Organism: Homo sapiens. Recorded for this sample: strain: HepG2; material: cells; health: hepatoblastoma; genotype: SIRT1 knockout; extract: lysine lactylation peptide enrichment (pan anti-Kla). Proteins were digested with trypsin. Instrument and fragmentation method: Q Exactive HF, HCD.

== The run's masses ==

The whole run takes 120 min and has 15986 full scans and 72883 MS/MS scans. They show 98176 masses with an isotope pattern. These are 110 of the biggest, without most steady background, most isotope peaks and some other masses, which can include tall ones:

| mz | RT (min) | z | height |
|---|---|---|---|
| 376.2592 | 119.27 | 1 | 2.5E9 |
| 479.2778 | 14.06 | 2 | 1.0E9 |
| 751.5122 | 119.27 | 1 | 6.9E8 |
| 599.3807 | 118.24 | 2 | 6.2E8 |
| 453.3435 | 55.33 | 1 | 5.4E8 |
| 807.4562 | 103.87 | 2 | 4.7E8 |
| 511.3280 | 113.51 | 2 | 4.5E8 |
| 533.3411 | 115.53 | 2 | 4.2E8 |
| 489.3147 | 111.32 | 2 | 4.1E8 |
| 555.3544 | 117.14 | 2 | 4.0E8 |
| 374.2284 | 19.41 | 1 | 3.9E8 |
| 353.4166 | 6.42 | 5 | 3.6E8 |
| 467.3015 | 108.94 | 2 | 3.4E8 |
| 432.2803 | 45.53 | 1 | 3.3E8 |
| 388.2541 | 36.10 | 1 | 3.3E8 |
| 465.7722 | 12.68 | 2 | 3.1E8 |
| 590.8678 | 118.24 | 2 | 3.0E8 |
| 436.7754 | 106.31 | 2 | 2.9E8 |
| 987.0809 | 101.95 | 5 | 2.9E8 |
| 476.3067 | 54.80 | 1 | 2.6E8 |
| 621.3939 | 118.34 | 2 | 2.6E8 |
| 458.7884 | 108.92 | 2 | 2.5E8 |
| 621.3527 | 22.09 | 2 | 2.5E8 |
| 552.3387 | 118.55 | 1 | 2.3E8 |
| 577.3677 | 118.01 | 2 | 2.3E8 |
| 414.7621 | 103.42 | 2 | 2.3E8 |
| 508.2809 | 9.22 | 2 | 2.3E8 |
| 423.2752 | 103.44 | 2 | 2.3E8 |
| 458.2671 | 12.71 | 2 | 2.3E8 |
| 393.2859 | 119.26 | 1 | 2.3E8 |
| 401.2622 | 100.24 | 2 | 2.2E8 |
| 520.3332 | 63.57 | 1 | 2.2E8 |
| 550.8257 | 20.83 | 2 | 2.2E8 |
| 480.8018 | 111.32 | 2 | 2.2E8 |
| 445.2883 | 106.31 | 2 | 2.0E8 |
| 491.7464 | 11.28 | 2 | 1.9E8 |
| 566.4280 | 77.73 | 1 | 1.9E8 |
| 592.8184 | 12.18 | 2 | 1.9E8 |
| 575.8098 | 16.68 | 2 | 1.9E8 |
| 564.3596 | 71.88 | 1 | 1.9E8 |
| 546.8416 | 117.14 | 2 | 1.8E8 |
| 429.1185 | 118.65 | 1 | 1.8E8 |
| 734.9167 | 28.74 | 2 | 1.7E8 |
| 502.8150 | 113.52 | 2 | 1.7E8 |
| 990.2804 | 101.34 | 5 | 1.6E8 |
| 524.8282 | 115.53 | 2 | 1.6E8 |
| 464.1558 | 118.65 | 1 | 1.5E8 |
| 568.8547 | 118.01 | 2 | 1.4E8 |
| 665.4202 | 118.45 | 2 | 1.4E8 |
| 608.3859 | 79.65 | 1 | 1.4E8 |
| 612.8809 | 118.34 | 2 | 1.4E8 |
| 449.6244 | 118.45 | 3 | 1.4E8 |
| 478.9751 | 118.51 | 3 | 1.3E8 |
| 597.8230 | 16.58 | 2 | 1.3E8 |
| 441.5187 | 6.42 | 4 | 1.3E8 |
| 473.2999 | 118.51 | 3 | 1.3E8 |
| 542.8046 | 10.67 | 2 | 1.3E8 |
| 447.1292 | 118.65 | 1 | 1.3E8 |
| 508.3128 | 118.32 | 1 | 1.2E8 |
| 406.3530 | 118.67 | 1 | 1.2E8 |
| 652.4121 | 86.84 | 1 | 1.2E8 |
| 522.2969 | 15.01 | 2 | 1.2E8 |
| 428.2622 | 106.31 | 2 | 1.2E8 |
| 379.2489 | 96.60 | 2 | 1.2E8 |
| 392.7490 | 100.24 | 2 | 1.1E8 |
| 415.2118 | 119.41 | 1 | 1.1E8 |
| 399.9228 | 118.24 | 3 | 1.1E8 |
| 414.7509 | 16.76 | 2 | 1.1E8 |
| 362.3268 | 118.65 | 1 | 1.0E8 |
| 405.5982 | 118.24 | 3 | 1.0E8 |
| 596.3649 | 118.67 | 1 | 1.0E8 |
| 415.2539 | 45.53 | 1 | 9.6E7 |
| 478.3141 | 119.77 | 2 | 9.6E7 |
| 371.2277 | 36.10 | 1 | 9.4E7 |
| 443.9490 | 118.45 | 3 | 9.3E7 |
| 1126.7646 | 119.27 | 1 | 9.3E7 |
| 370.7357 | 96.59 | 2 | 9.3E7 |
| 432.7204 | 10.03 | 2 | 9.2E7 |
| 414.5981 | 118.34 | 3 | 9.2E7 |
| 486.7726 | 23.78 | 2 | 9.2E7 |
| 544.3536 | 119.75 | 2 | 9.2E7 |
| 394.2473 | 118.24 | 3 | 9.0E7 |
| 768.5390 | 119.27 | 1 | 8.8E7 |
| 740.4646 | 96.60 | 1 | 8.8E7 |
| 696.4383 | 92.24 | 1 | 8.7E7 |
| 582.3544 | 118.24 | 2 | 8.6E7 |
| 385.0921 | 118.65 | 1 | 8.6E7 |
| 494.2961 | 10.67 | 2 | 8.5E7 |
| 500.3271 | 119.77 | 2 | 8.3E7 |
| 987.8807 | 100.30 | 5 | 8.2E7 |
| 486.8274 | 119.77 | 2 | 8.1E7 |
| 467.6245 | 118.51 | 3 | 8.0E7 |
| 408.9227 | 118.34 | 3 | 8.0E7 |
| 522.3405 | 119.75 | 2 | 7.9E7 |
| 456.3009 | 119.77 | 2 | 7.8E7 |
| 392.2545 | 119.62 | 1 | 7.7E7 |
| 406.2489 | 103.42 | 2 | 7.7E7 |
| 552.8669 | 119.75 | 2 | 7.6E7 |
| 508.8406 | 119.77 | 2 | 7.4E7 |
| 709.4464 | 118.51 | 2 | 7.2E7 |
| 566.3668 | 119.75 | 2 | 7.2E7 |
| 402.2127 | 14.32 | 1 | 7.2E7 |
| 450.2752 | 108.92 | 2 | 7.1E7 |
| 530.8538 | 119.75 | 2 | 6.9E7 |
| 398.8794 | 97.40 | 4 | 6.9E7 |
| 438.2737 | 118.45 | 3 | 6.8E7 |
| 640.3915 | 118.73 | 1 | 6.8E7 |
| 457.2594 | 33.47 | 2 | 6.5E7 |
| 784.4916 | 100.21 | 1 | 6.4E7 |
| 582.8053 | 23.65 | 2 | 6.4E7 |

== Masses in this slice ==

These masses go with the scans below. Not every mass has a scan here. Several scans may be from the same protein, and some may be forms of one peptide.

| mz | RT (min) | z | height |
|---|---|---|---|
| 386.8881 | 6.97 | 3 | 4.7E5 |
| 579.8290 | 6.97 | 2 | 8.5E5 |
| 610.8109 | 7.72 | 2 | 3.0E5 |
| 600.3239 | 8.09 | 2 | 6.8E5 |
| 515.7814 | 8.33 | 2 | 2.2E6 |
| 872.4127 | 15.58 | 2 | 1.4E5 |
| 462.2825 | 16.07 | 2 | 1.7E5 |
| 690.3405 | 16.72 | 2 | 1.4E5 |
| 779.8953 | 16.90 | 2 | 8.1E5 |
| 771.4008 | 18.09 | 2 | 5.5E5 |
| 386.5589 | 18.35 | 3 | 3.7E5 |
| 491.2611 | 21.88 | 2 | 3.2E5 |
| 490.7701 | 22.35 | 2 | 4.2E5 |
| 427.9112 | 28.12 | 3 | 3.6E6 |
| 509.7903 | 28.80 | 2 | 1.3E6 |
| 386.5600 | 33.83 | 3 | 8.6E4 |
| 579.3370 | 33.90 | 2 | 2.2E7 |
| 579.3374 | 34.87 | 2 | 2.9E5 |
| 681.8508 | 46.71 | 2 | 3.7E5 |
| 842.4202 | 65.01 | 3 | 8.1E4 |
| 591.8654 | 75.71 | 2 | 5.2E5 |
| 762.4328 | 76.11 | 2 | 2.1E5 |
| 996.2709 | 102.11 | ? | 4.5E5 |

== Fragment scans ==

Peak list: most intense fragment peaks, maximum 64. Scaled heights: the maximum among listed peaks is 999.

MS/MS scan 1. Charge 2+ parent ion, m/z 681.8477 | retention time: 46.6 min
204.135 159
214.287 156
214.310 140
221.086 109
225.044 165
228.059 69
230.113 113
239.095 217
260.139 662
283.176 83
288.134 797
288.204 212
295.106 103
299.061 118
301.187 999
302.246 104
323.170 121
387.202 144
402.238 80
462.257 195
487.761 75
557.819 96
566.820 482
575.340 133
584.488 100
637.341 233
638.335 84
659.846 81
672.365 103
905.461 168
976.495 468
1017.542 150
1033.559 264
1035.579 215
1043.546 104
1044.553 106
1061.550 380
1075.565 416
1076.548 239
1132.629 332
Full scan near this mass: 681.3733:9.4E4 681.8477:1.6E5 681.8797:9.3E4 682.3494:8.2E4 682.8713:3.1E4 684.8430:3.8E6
Best candidate: TWVASNEIK(+72.02)DK (0.85); else other (0.15)
Source protein: CCR4-NOT transcription complex subunit 3 (CNOT3, O75175)
Assigned peaks: 260.14 [a2] | 288.13 [b2] | 387.20 [b3] | 462.26 [y3] | 575.34 [y4] | 905.46 [y7] | 976.50 [y8] | 1075.57 [y9]

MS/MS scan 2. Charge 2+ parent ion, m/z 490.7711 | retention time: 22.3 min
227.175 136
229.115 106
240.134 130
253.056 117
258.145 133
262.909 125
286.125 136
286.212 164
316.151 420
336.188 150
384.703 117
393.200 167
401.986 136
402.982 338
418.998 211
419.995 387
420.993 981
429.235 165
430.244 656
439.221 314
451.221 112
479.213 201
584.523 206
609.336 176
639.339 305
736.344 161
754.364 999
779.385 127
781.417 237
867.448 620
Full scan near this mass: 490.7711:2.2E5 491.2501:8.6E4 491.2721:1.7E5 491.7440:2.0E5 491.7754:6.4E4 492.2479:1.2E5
Best candidate: LLSDYIEK (0.50); else IIDK(+72.02)YEK (0.20); else other (0.30)
Assigned peaks (first sequence): 227.18 [b2] | 258.15 [y2-18] | 286.21 [a3] | 316.15 [int(LSD)] | 429.24 [b4] | 479.21 [int(LSDY)] | 736.34 [y6-18] | 754.36 [y6] | 867.45 [y7]

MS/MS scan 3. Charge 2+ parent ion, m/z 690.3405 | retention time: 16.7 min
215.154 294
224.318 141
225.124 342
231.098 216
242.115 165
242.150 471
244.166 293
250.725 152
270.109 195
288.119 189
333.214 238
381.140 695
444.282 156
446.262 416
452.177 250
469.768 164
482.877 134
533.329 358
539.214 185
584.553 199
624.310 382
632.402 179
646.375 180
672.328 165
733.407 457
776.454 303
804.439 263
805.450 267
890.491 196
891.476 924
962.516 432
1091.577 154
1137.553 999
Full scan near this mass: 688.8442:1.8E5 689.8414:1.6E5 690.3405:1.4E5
Best candidate: EGTEASASK(+72.02)GLEK picked at isotope +1 (0.90)
Source protein: Signal peptide peptidase (HM13, Q8TCT9)
Assigned peaks: 270.11 [b3-18] | 288.12 [b3] | 446.26 [y4] | 646.38 [y5] | 733.41 [y6] | 804.44 [y7] | 891.48 [y8] | 962.52 [y9]

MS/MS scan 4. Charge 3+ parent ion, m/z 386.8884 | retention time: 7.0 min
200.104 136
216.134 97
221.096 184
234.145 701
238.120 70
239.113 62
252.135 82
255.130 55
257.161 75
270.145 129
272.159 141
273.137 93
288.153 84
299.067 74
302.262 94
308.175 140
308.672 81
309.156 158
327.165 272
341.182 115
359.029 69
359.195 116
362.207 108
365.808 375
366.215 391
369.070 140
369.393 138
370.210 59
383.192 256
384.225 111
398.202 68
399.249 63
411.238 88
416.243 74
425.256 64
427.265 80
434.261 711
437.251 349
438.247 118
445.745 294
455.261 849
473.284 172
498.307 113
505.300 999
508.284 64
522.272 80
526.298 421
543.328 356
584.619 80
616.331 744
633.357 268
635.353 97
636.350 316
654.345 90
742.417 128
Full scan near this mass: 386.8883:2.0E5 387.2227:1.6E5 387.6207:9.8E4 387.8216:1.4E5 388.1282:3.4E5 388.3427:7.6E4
Best candidate: KGPTAAQAK(+72.02)SK (0.75); else other (0.25)
Source protein: Endothelial differentiation-related factor 1 (EDF1, O60869), if the peptide is right
Assigned peaks: 200.10 [int(AQ)] | 216.13 [y2-18] | 234.15 [y2] | 252.14 [int(PTA-18)] | 270.15 [int(PTA)] | 272.16 [int(AK(+72.02))] | 288.15 [int(K(+72.02)S)] | 308.18 [y5-18^2+] | 308.67 [y5-17^2+] | 327.17 [int(GPTA)] | 341.18 [int(PTAA)] | 359.20 [int(AK(+72.02)S)] | 366.22 [b4-18] | 384.23 [b4] | 427.27 [a5] | 434.26 [y3] | 437.25 [b5-18] | 455.26 [b5] | 498.31 [a6] | 505.30 [y4] | 508.28 [b6-18] | 526.30 [b6] | 616.33 [y5-17] | 633.36 [y5] | 636.35 [b7-18]

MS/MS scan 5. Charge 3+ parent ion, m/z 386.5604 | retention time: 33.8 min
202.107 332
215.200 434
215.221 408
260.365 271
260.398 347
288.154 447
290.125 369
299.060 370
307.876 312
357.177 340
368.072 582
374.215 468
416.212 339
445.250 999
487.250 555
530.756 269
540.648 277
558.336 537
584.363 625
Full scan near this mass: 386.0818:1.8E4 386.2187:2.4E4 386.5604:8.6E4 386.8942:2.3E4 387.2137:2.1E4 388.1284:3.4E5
Best candidate: SK(+72.02)QAILAAQR (0.75); else other (0.25)
Source protein: Endothelial differentiation-related factor 1 (EDF1, O60869), if the peptide is right
Assigned peaks: 288.15 [b2] | 374.22 [y3] | 416.21 [b3] | 445.25 [y4] | 487.25 [b4] | 558.34 [y5]

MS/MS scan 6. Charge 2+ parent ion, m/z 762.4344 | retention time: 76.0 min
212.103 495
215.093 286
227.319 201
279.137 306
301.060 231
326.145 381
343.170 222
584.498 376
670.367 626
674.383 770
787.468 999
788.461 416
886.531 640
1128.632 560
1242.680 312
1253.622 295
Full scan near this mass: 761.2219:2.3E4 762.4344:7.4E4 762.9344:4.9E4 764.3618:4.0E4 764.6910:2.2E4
Best candidate: AIPNNQVLGK(+72.02)IER (0.70); else other (0.30)
Source protein: Endothelial differentiation-related factor 1 (EDF1, O60869), if the peptide is right
Assigned peaks: 212.10 [int(PN)] | 326.15 [int(PNN)] | 670.37 [y11^2+] | 674.38 [y5] | 787.47 [y6] | 886.53 [y7] | 1128.63 [y9] | 1242.68 [y10]

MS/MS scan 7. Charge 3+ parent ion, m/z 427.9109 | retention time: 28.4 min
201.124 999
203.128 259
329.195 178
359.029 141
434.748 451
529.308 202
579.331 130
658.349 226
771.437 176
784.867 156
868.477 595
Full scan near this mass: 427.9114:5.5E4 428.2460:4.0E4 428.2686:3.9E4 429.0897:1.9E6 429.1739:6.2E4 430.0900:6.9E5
Best candidate: DIGKPIEK(+72.02)GPR (0.75); else other (0.25)
Source protein: Endothelial differentiation-related factor 1 (EDF1, O60869), if the peptide is right
Assigned peaks: 201.12 [a2] | 329.20 [y3] | 434.75 [y7^2+] | 529.31 [y4] | 658.35 [y5] | 771.44 [y6] | 868.48 [y7]

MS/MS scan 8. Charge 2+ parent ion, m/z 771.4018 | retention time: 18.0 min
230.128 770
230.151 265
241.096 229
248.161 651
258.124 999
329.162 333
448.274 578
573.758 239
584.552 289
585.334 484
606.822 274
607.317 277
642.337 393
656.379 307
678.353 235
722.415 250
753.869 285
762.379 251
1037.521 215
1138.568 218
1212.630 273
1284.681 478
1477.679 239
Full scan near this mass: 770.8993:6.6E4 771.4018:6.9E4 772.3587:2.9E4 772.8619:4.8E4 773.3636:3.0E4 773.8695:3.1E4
Best candidate: WAAGQNK(+72.02)QHSITK picked at isotope +1 (0.40); else other (0.60)
Source protein: Endothelial differentiation-related factor 1 (EDF1, O60869), if the peptide is right
Assigned peaks: 230.13 [a2] | 230.15 [y2-18] | 248.16 [y2] | 258.12 [b2] | 329.16 [b3] | 448.27 [y4] | 585.33 [y5] | 606.82 [y10^2+] | 642.34 [y11^2+] | 762.38 [prec-17^2+] | 1138.57 [y9-17] | 1212.63 [y10]

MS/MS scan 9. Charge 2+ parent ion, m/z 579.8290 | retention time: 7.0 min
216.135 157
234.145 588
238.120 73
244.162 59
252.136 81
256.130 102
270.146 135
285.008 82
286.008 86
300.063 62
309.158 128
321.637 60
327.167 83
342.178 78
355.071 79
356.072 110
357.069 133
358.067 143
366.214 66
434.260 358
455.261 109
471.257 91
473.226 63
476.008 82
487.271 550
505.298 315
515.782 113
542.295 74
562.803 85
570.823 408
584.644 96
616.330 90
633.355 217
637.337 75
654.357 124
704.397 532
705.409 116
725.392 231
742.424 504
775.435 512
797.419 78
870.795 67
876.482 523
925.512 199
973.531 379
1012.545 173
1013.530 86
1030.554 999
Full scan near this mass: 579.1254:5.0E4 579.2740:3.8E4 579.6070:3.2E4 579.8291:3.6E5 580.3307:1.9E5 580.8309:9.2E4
Best candidate: KGPTAAQAK(+72.02)SK (0.75); else other (0.25)
Source protein: Endothelial differentiation-related factor 1 (EDF1, O60869), if the peptide is right
Assigned peaks: 216.14 [y2-18] | 234.15 [y2] | 238.12 [int(GPT-18)] | 252.14 [int(PTA-18)] | 256.13 [int(GPT)] | 270.15 [int(PTA)] | 327.17 [int(GPTA)] | 342.18 [int(AAQA)] | 366.21 [b4-18] | 434.26 [y3] | 455.26 [b5] | 471.26 [int(AQAK(+72.02))] | 487.27 [y9^2+] | 505.30 [y4] | 515.78 [y10^2+] | 570.82 [prec-18^2+] | 616.33 [y5-17] | 633.36 [y5] | 637.34 [b7-17] | 654.36 [b7] | 704.40 [y6] | 725.39 [b8] | 775.44 [y7] | 876.48 [y8] | 925.51 [b9] | 973.53 [y9] | 1012.55 [b10] | 1013.53 [y10-17] | 1030.55 [y10]

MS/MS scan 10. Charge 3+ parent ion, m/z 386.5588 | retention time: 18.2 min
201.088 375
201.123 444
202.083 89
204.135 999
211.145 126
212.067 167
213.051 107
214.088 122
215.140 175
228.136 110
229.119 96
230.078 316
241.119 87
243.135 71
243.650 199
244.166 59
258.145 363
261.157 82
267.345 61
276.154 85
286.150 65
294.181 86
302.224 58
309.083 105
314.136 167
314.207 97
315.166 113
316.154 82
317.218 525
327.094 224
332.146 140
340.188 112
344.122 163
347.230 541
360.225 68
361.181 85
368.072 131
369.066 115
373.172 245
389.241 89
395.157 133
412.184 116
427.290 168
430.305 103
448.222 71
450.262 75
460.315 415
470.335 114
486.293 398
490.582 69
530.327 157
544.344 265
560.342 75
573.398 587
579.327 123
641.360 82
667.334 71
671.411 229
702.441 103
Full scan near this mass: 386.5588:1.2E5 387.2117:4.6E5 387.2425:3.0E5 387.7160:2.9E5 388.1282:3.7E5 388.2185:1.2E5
Best candidate: GK(+72.02)DIGKPIEK picked at isotope +1 (0.90)
Source protein: Endothelial differentiation-related factor 1 (EDF1, O60869)
Assigned peaks: 241.12 [b2-17] | 243.65 [y4^2+] | 258.15 [b2] | 276.15 [y2] | 373.17 [b3] | 389.24 [y3] | 450.26 [y8^2+] | 486.29 [y4] | 671.41 [y6]

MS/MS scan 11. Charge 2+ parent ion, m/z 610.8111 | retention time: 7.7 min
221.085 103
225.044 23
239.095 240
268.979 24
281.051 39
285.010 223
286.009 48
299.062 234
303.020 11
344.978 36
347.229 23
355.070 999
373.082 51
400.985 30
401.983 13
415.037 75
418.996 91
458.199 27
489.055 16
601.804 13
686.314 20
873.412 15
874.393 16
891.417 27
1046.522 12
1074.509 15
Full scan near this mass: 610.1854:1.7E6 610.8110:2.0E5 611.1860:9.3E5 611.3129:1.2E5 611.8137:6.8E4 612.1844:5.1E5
Best candidate: RGEDVETSK(+72.02)K (0.40); else other (0.60)
Source protein: Endothelial differentiation-related factor 1 (EDF1, O60869), if the peptide is right
Assigned peaks: 347.23 [y2] | 458.20 [b4] | 601.80 [prec-18^2+] | 686.31 [b6] | 874.39 [b8] | 1074.51 [b9]

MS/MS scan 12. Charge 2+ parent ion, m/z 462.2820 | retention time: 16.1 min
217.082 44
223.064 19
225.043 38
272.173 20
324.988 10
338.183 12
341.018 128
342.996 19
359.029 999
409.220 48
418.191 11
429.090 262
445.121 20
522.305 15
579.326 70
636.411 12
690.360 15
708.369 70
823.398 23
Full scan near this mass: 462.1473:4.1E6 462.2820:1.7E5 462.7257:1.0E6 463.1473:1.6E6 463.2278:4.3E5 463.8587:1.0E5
Best candidate: SK(+72.02)TFLKK (0.25); else SKTFLKK(+72.02) (0.05); else other (0.70)
Source protein: Exosome complex exonuclease RRP44 (DIS3, Q9Y2L1) (or a close relative), if the peptide is right
Assigned peaks (first sequence): 636.41 [y5]

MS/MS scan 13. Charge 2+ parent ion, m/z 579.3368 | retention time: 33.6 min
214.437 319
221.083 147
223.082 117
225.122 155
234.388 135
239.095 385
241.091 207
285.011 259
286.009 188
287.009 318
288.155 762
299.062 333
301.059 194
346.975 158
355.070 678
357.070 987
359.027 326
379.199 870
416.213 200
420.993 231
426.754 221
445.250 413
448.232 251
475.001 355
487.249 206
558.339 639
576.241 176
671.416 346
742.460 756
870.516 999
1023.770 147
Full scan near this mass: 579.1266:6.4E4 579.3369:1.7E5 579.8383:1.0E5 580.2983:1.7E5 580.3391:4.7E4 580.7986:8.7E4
Best candidate: SK(+72.02)QAILAAQR (0.75); else other (0.25)
Source protein: Endothelial differentiation-related factor 1 (EDF1, O60869), if the peptide is right
Assigned peaks: 288.16 [b2] | 416.21 [b3] | 445.25 [y4] | 487.25 [b4] | 558.34 [y5] | 671.42 [y6] | 742.46 [y7] | 870.52 [y8]

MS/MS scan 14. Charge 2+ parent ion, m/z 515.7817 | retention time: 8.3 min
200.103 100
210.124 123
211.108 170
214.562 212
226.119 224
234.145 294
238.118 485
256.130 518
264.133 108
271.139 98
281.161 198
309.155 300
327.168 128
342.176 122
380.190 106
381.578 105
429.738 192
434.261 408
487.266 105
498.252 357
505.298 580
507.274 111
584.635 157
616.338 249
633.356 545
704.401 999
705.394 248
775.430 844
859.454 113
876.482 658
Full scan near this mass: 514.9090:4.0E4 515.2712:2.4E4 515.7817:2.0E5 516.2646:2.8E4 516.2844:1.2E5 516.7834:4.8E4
Best candidate: GPTAAQAK(+72.02)SK (0.75); else other (0.25)
Source protein: Endothelial differentiation-related factor 1 (EDF1, O60869), if the peptide is right
Assigned peaks: 200.10 [int(AQ)] | 234.15 [y2] | 238.12 [b3-18] | 256.13 [b3] | 271.14 [int(AAQ)] | 309.16 [b4-18] | 327.17 [b4] | 342.18 [int(AAQA)] | 380.19 [b5-18] | 429.74 [y8-18^2+] | 434.26 [y3] | 487.27 [y9^2+] | 505.30 [y4] | 507.27 [prec-17^2+] | 616.34 [y5-17] | 633.36 [y5] | 704.40 [y6] | 775.43 [y7] | 859.45 [y8-17] | 876.48 [y8]

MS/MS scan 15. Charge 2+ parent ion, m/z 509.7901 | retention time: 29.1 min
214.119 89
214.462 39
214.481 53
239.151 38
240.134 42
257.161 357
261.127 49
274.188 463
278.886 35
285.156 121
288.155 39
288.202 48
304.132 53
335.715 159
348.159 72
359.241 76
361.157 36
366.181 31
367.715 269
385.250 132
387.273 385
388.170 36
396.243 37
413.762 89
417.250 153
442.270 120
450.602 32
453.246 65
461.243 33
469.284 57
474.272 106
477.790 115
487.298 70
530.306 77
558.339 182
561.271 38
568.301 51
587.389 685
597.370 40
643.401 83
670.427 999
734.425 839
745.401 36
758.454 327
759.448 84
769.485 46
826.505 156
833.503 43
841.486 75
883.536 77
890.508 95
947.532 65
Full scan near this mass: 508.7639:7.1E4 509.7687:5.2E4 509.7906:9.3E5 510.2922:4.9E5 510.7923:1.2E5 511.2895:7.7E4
Best candidate: AGGVM(+15.99)K(+72.02)IVR (0.90)
Source protein: Exosome complex exonuclease RRP44 (DIS3, Q9Y2L1)
Assigned peaks: 214.12 [int(GGV)] | 257.16 [y2-17] | 274.19 [y2] | 285.16 [b4] | 304.13 [int(GVM(+15.99))] | 335.72 [y5-64^2+] | 348.16 [int(M(+15.99)K(+72.02))] | 361.16 [int(GGVM(+15.99))] | 367.72 [y5^2+] | 385.25 [y6-64^2+] | 387.27 [y3] | 417.25 [y6^2+] | 442.27 [y8-64^2+] | 461.24 [int(M(+15.99)K(+72.02)I)] | 474.27 [y8^2+] | 477.79 [prec-64^2+] | 587.39 [y4] | 670.43 [y5-64] | 734.43 [y5] | 883.54 [y8-64] | 890.51 [y7] | 947.53 [y8]

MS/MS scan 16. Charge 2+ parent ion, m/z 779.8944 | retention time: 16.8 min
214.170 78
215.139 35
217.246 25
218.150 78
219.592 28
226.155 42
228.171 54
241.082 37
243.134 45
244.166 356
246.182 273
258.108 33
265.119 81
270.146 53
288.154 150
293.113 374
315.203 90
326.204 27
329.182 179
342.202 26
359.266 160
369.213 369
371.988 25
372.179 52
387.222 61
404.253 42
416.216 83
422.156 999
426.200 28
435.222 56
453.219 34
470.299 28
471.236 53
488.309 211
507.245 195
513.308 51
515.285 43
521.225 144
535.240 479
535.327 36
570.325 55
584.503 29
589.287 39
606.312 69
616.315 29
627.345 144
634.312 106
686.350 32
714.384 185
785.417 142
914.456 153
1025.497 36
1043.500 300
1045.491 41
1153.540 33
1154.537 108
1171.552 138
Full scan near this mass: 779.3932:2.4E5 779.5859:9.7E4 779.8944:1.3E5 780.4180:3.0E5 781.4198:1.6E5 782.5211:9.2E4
Best candidate: VSK(+72.02)QEEASGGPTAPK picked at isotope +1 (0.90)
Source protein: Vasodilator-stimulated phosphoprotein (VASP, P50552)
Assigned peaks: 226.16 [y2-18] | 244.17 [y2] | 270.15 [int(PTA)] | 315.20 [y3] | 369.21 [b3-18] | 387.22 [b3] | 416.22 [int(SK(+72.02)Q)] | 513.31 [y5] | 515.29 [b4] | 570.33 [y6] | 627.35 [y7] | 686.35 [y13^2+] | 714.38 [y8] | 785.42 [y9] | 914.46 [y10] | 1025.50 [y11-18] | 1043.50 [y11] | 1045.49 [b10] | 1153.54 [y12-18] | 1154.54 [y12-17] | 1171.55 [y12]

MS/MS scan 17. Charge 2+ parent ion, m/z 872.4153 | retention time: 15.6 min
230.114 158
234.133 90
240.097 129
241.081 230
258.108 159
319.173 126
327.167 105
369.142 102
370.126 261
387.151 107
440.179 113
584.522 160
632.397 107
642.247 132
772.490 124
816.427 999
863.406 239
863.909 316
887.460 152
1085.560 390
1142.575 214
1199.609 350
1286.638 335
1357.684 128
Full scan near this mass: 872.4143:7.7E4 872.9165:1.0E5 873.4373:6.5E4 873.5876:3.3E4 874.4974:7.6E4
Best candidate: QEEASGGPTAPK(+72.02)AESGR (0.75); else other (0.25)
Source protein: Vasodilator-stimulated phosphoprotein (VASP, P50552), if the peptide is right
Assigned peaks: 230.11 [a2] | 240.10 [b2-18] | 241.08 [b2-17] | 258.11 [b2] | 319.17 [y3] | 327.17 [int(GPTA)] | 369.14 [b3-18] | 370.13 [b3-17] | 387.15 [b3] | 440.18 [b4-18] | 642.25 [b7-17] | 816.43 [y7] | 863.41 [prec-18^2+] | 863.91 [prec-17^2+] | 887.46 [y8] | 1085.56 [y10] | 1142.58 [y11] | 1199.61 [y12] | 1286.64 [y13] | 1357.68 [y14]

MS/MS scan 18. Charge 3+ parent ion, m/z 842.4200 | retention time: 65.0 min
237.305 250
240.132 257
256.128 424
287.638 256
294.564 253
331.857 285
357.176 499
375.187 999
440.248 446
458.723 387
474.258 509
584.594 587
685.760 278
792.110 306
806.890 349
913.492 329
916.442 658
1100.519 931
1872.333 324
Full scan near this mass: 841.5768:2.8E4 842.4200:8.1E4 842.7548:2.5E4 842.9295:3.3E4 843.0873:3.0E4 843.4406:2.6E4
Best candidate: SSK(+72.02)VPSALAPASQEPSPAASAEADGK (0.40); else other (0.60)
Source protein: Dynamin-1-like protein (DNM1L, O00429), if the peptide is right
Assigned peaks: 240.13 [int(APA)] | 256.13 [int(PSA)] | 357.18 [b3-18] | 375.19 [b3] | 440.25 [int(PSALA)] | 458.72 [y10^2+] | 474.26 [b4] | 806.89 [y17^2+] | 913.49 [b9] | 916.44 [y10] | 1100.52 [y12]

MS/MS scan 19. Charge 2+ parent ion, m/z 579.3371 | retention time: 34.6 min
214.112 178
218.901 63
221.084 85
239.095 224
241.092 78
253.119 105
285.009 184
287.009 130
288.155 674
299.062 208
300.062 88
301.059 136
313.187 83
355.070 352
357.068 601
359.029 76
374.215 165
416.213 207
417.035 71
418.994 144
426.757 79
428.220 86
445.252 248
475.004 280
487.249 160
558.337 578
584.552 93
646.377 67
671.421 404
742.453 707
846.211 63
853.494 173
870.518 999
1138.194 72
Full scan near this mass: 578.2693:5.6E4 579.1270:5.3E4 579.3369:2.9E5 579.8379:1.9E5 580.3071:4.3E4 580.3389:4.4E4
Best candidate: SK(+72.02)QAILAAQR (0.75); else other (0.25)
Source protein: Endothelial differentiation-related factor 1 (EDF1, O60869), if the peptide is right
Assigned peaks: 288.16 [b2] | 313.19 [int(QAI)] | 374.22 [y3] | 416.21 [b3] | 428.22 [y4-17] | 445.25 [y4] | 487.25 [b4] | 558.34 [y5] | 671.42 [y6] | 742.45 [y7] | 853.49 [y8-17] | 870.52 [y8]

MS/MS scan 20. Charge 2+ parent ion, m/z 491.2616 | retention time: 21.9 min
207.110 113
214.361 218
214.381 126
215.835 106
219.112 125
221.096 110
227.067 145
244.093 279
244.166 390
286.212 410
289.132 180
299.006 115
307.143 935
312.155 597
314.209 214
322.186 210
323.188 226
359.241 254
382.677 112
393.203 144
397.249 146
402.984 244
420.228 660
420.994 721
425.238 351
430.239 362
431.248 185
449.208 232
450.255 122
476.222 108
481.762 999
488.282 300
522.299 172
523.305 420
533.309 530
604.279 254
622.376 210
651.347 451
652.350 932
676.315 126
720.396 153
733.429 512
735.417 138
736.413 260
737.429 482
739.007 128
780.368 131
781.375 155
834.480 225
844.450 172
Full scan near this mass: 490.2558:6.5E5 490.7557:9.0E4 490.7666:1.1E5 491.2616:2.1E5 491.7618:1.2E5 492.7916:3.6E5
Best candidate: M(+15.99)TK(+72.02)ILC(+57.02)K (0.90)
Source protein: Chimeric ERCC6-PGBD3 protein (ERCC6, P0DP91) (or a close relative)
Assigned peaks: 221.10 [a2] | 289.13 [y2-18] | 307.14 [y2] | 420.23 [y3] | 449.21 [b3] | 533.31 [y4] | 733.43 [y5] | 834.48 [y6]

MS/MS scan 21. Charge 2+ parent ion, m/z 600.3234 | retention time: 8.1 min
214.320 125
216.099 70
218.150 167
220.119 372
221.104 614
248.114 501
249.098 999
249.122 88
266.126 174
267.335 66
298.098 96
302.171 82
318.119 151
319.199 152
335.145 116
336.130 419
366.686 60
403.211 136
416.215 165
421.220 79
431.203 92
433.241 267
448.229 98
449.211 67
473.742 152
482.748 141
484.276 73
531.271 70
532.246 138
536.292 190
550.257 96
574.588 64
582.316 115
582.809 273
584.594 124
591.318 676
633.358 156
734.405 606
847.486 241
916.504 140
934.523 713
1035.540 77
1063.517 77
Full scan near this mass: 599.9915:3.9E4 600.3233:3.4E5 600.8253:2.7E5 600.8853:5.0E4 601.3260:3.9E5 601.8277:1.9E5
Best candidate: QHSITK(+72.02)NTAK (0.75); else other (0.25)
Source protein: Endothelial differentiation-related factor 1 (EDF1, O60869), if the peptide is right
Assigned peaks: 216.10 [int(NT)] | 218.15 [y2] | 248.11 [b2-18] | 249.10 [b2-17] | 266.13 [b2] | 302.17 [y3-17] | 319.20 [y3] | 335.15 [b3-18] | 336.13 [b3-17] | 416.22 [y4-17] | 433.24 [y4] | 448.23 [b4-18] | 449.21 [b4-17] | 482.75 [b8-18^2+] | 536.29 [y9^2+] | 550.26 [b5-17] | 591.32 [prec-18^2+] | 633.36 [y5] | 734.41 [y6] | 847.49 [y7] | 916.50 [y8-18] | 934.52 [y8]

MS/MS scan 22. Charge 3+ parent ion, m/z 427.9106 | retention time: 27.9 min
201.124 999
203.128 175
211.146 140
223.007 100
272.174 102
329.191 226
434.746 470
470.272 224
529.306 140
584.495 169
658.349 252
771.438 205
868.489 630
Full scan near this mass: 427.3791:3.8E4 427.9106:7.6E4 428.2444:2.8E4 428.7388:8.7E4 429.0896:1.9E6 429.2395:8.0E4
Best candidate: DIGKPIEK(+72.02)GPR (0.75); else other (0.25)
Source protein: Endothelial differentiation-related factor 1 (EDF1, O60869), if the peptide is right
Assigned peaks: 201.12 [a2] | 272.17 [y2] | 329.19 [y3] | 434.75 [y7^2+] | 529.31 [y4] | 658.35 [y5] | 771.44 [y6] | 868.49 [y7]

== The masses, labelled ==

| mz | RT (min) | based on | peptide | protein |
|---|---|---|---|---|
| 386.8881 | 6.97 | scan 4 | KGPTAAQAK(+72.02)SK (uncertain) | EDF1, if the peptide is right |
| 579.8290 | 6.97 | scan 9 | KGPTAAQAK(+72.02)SK (uncertain) | EDF1, if the peptide is right |
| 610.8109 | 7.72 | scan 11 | RGEDVETSK(+72.02)K (only a guess) | EDF1, if the peptide is right |
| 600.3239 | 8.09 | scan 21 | QHSITK(+72.02)NTAK (uncertain) | EDF1, if the peptide is right |
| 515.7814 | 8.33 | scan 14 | GPTAAQAK(+72.02)SK (uncertain) | EDF1, if the peptide is right |
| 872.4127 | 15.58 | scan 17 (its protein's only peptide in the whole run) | QEEASGGPTAPK(+72.02)AESGR (uncertain) | VASP, if the peptide is right (rests on one peptide) |
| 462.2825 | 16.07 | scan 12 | SK(+72.02)TFLKK (only a guess) | DIS3 (or a close relative), if the peptide is right |
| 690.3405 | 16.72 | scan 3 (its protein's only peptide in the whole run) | EGTEASASK(+72.02)GLEK picked at isotope +1 | HM13 (rests on one peptide) |
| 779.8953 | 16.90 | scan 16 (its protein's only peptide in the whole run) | VSK(+72.02)QEEASGGPTAPK picked at isotope +1 | VASP (rests on one peptide) |
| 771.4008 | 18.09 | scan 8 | WAAGQNK(+72.02)QHSITK picked at isotope +1 (only a guess) | EDF1, if the peptide is right |
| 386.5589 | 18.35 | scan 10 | GK(+72.02)DIGKPIEK picked at isotope +1 | EDF1 |
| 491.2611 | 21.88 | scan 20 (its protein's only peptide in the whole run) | M(+15.99)TK(+72.02)ILC(+57.02)K | ERCC6 (or a close relative) (rests on one peptide) |
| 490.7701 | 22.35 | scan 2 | LLSDYIEK (uncertain) | - |
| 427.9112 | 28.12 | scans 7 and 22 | DIGKPIEK(+72.02)GPR (uncertain) | EDF1, if the peptide is right |
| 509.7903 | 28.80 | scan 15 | AGGVM(+15.99)K(+72.02)IVR | DIS3 |
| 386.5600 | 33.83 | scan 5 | SK(+72.02)QAILAAQR (uncertain) | EDF1, if the peptide is right |
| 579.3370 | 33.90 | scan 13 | SK(+72.02)QAILAAQR (uncertain) | EDF1, if the peptide is right |
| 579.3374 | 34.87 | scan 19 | SK(+72.02)QAILAAQR (uncertain) | EDF1, if the peptide is right |
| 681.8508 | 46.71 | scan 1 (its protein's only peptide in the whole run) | TWVASNEIK(+72.02)DK | CNOT3 (rests on one peptide) |
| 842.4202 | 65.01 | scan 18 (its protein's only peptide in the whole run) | SSK(+72.02)VPSALAPASQEPSPAASAEADGK (only a guess) | DNM1L, if the peptide is right (rests on one peptide) |
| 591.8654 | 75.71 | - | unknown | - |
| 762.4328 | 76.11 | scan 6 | AIPNNQVLGK(+72.02)IER (uncertain) | EDF1, if the peptide is right |
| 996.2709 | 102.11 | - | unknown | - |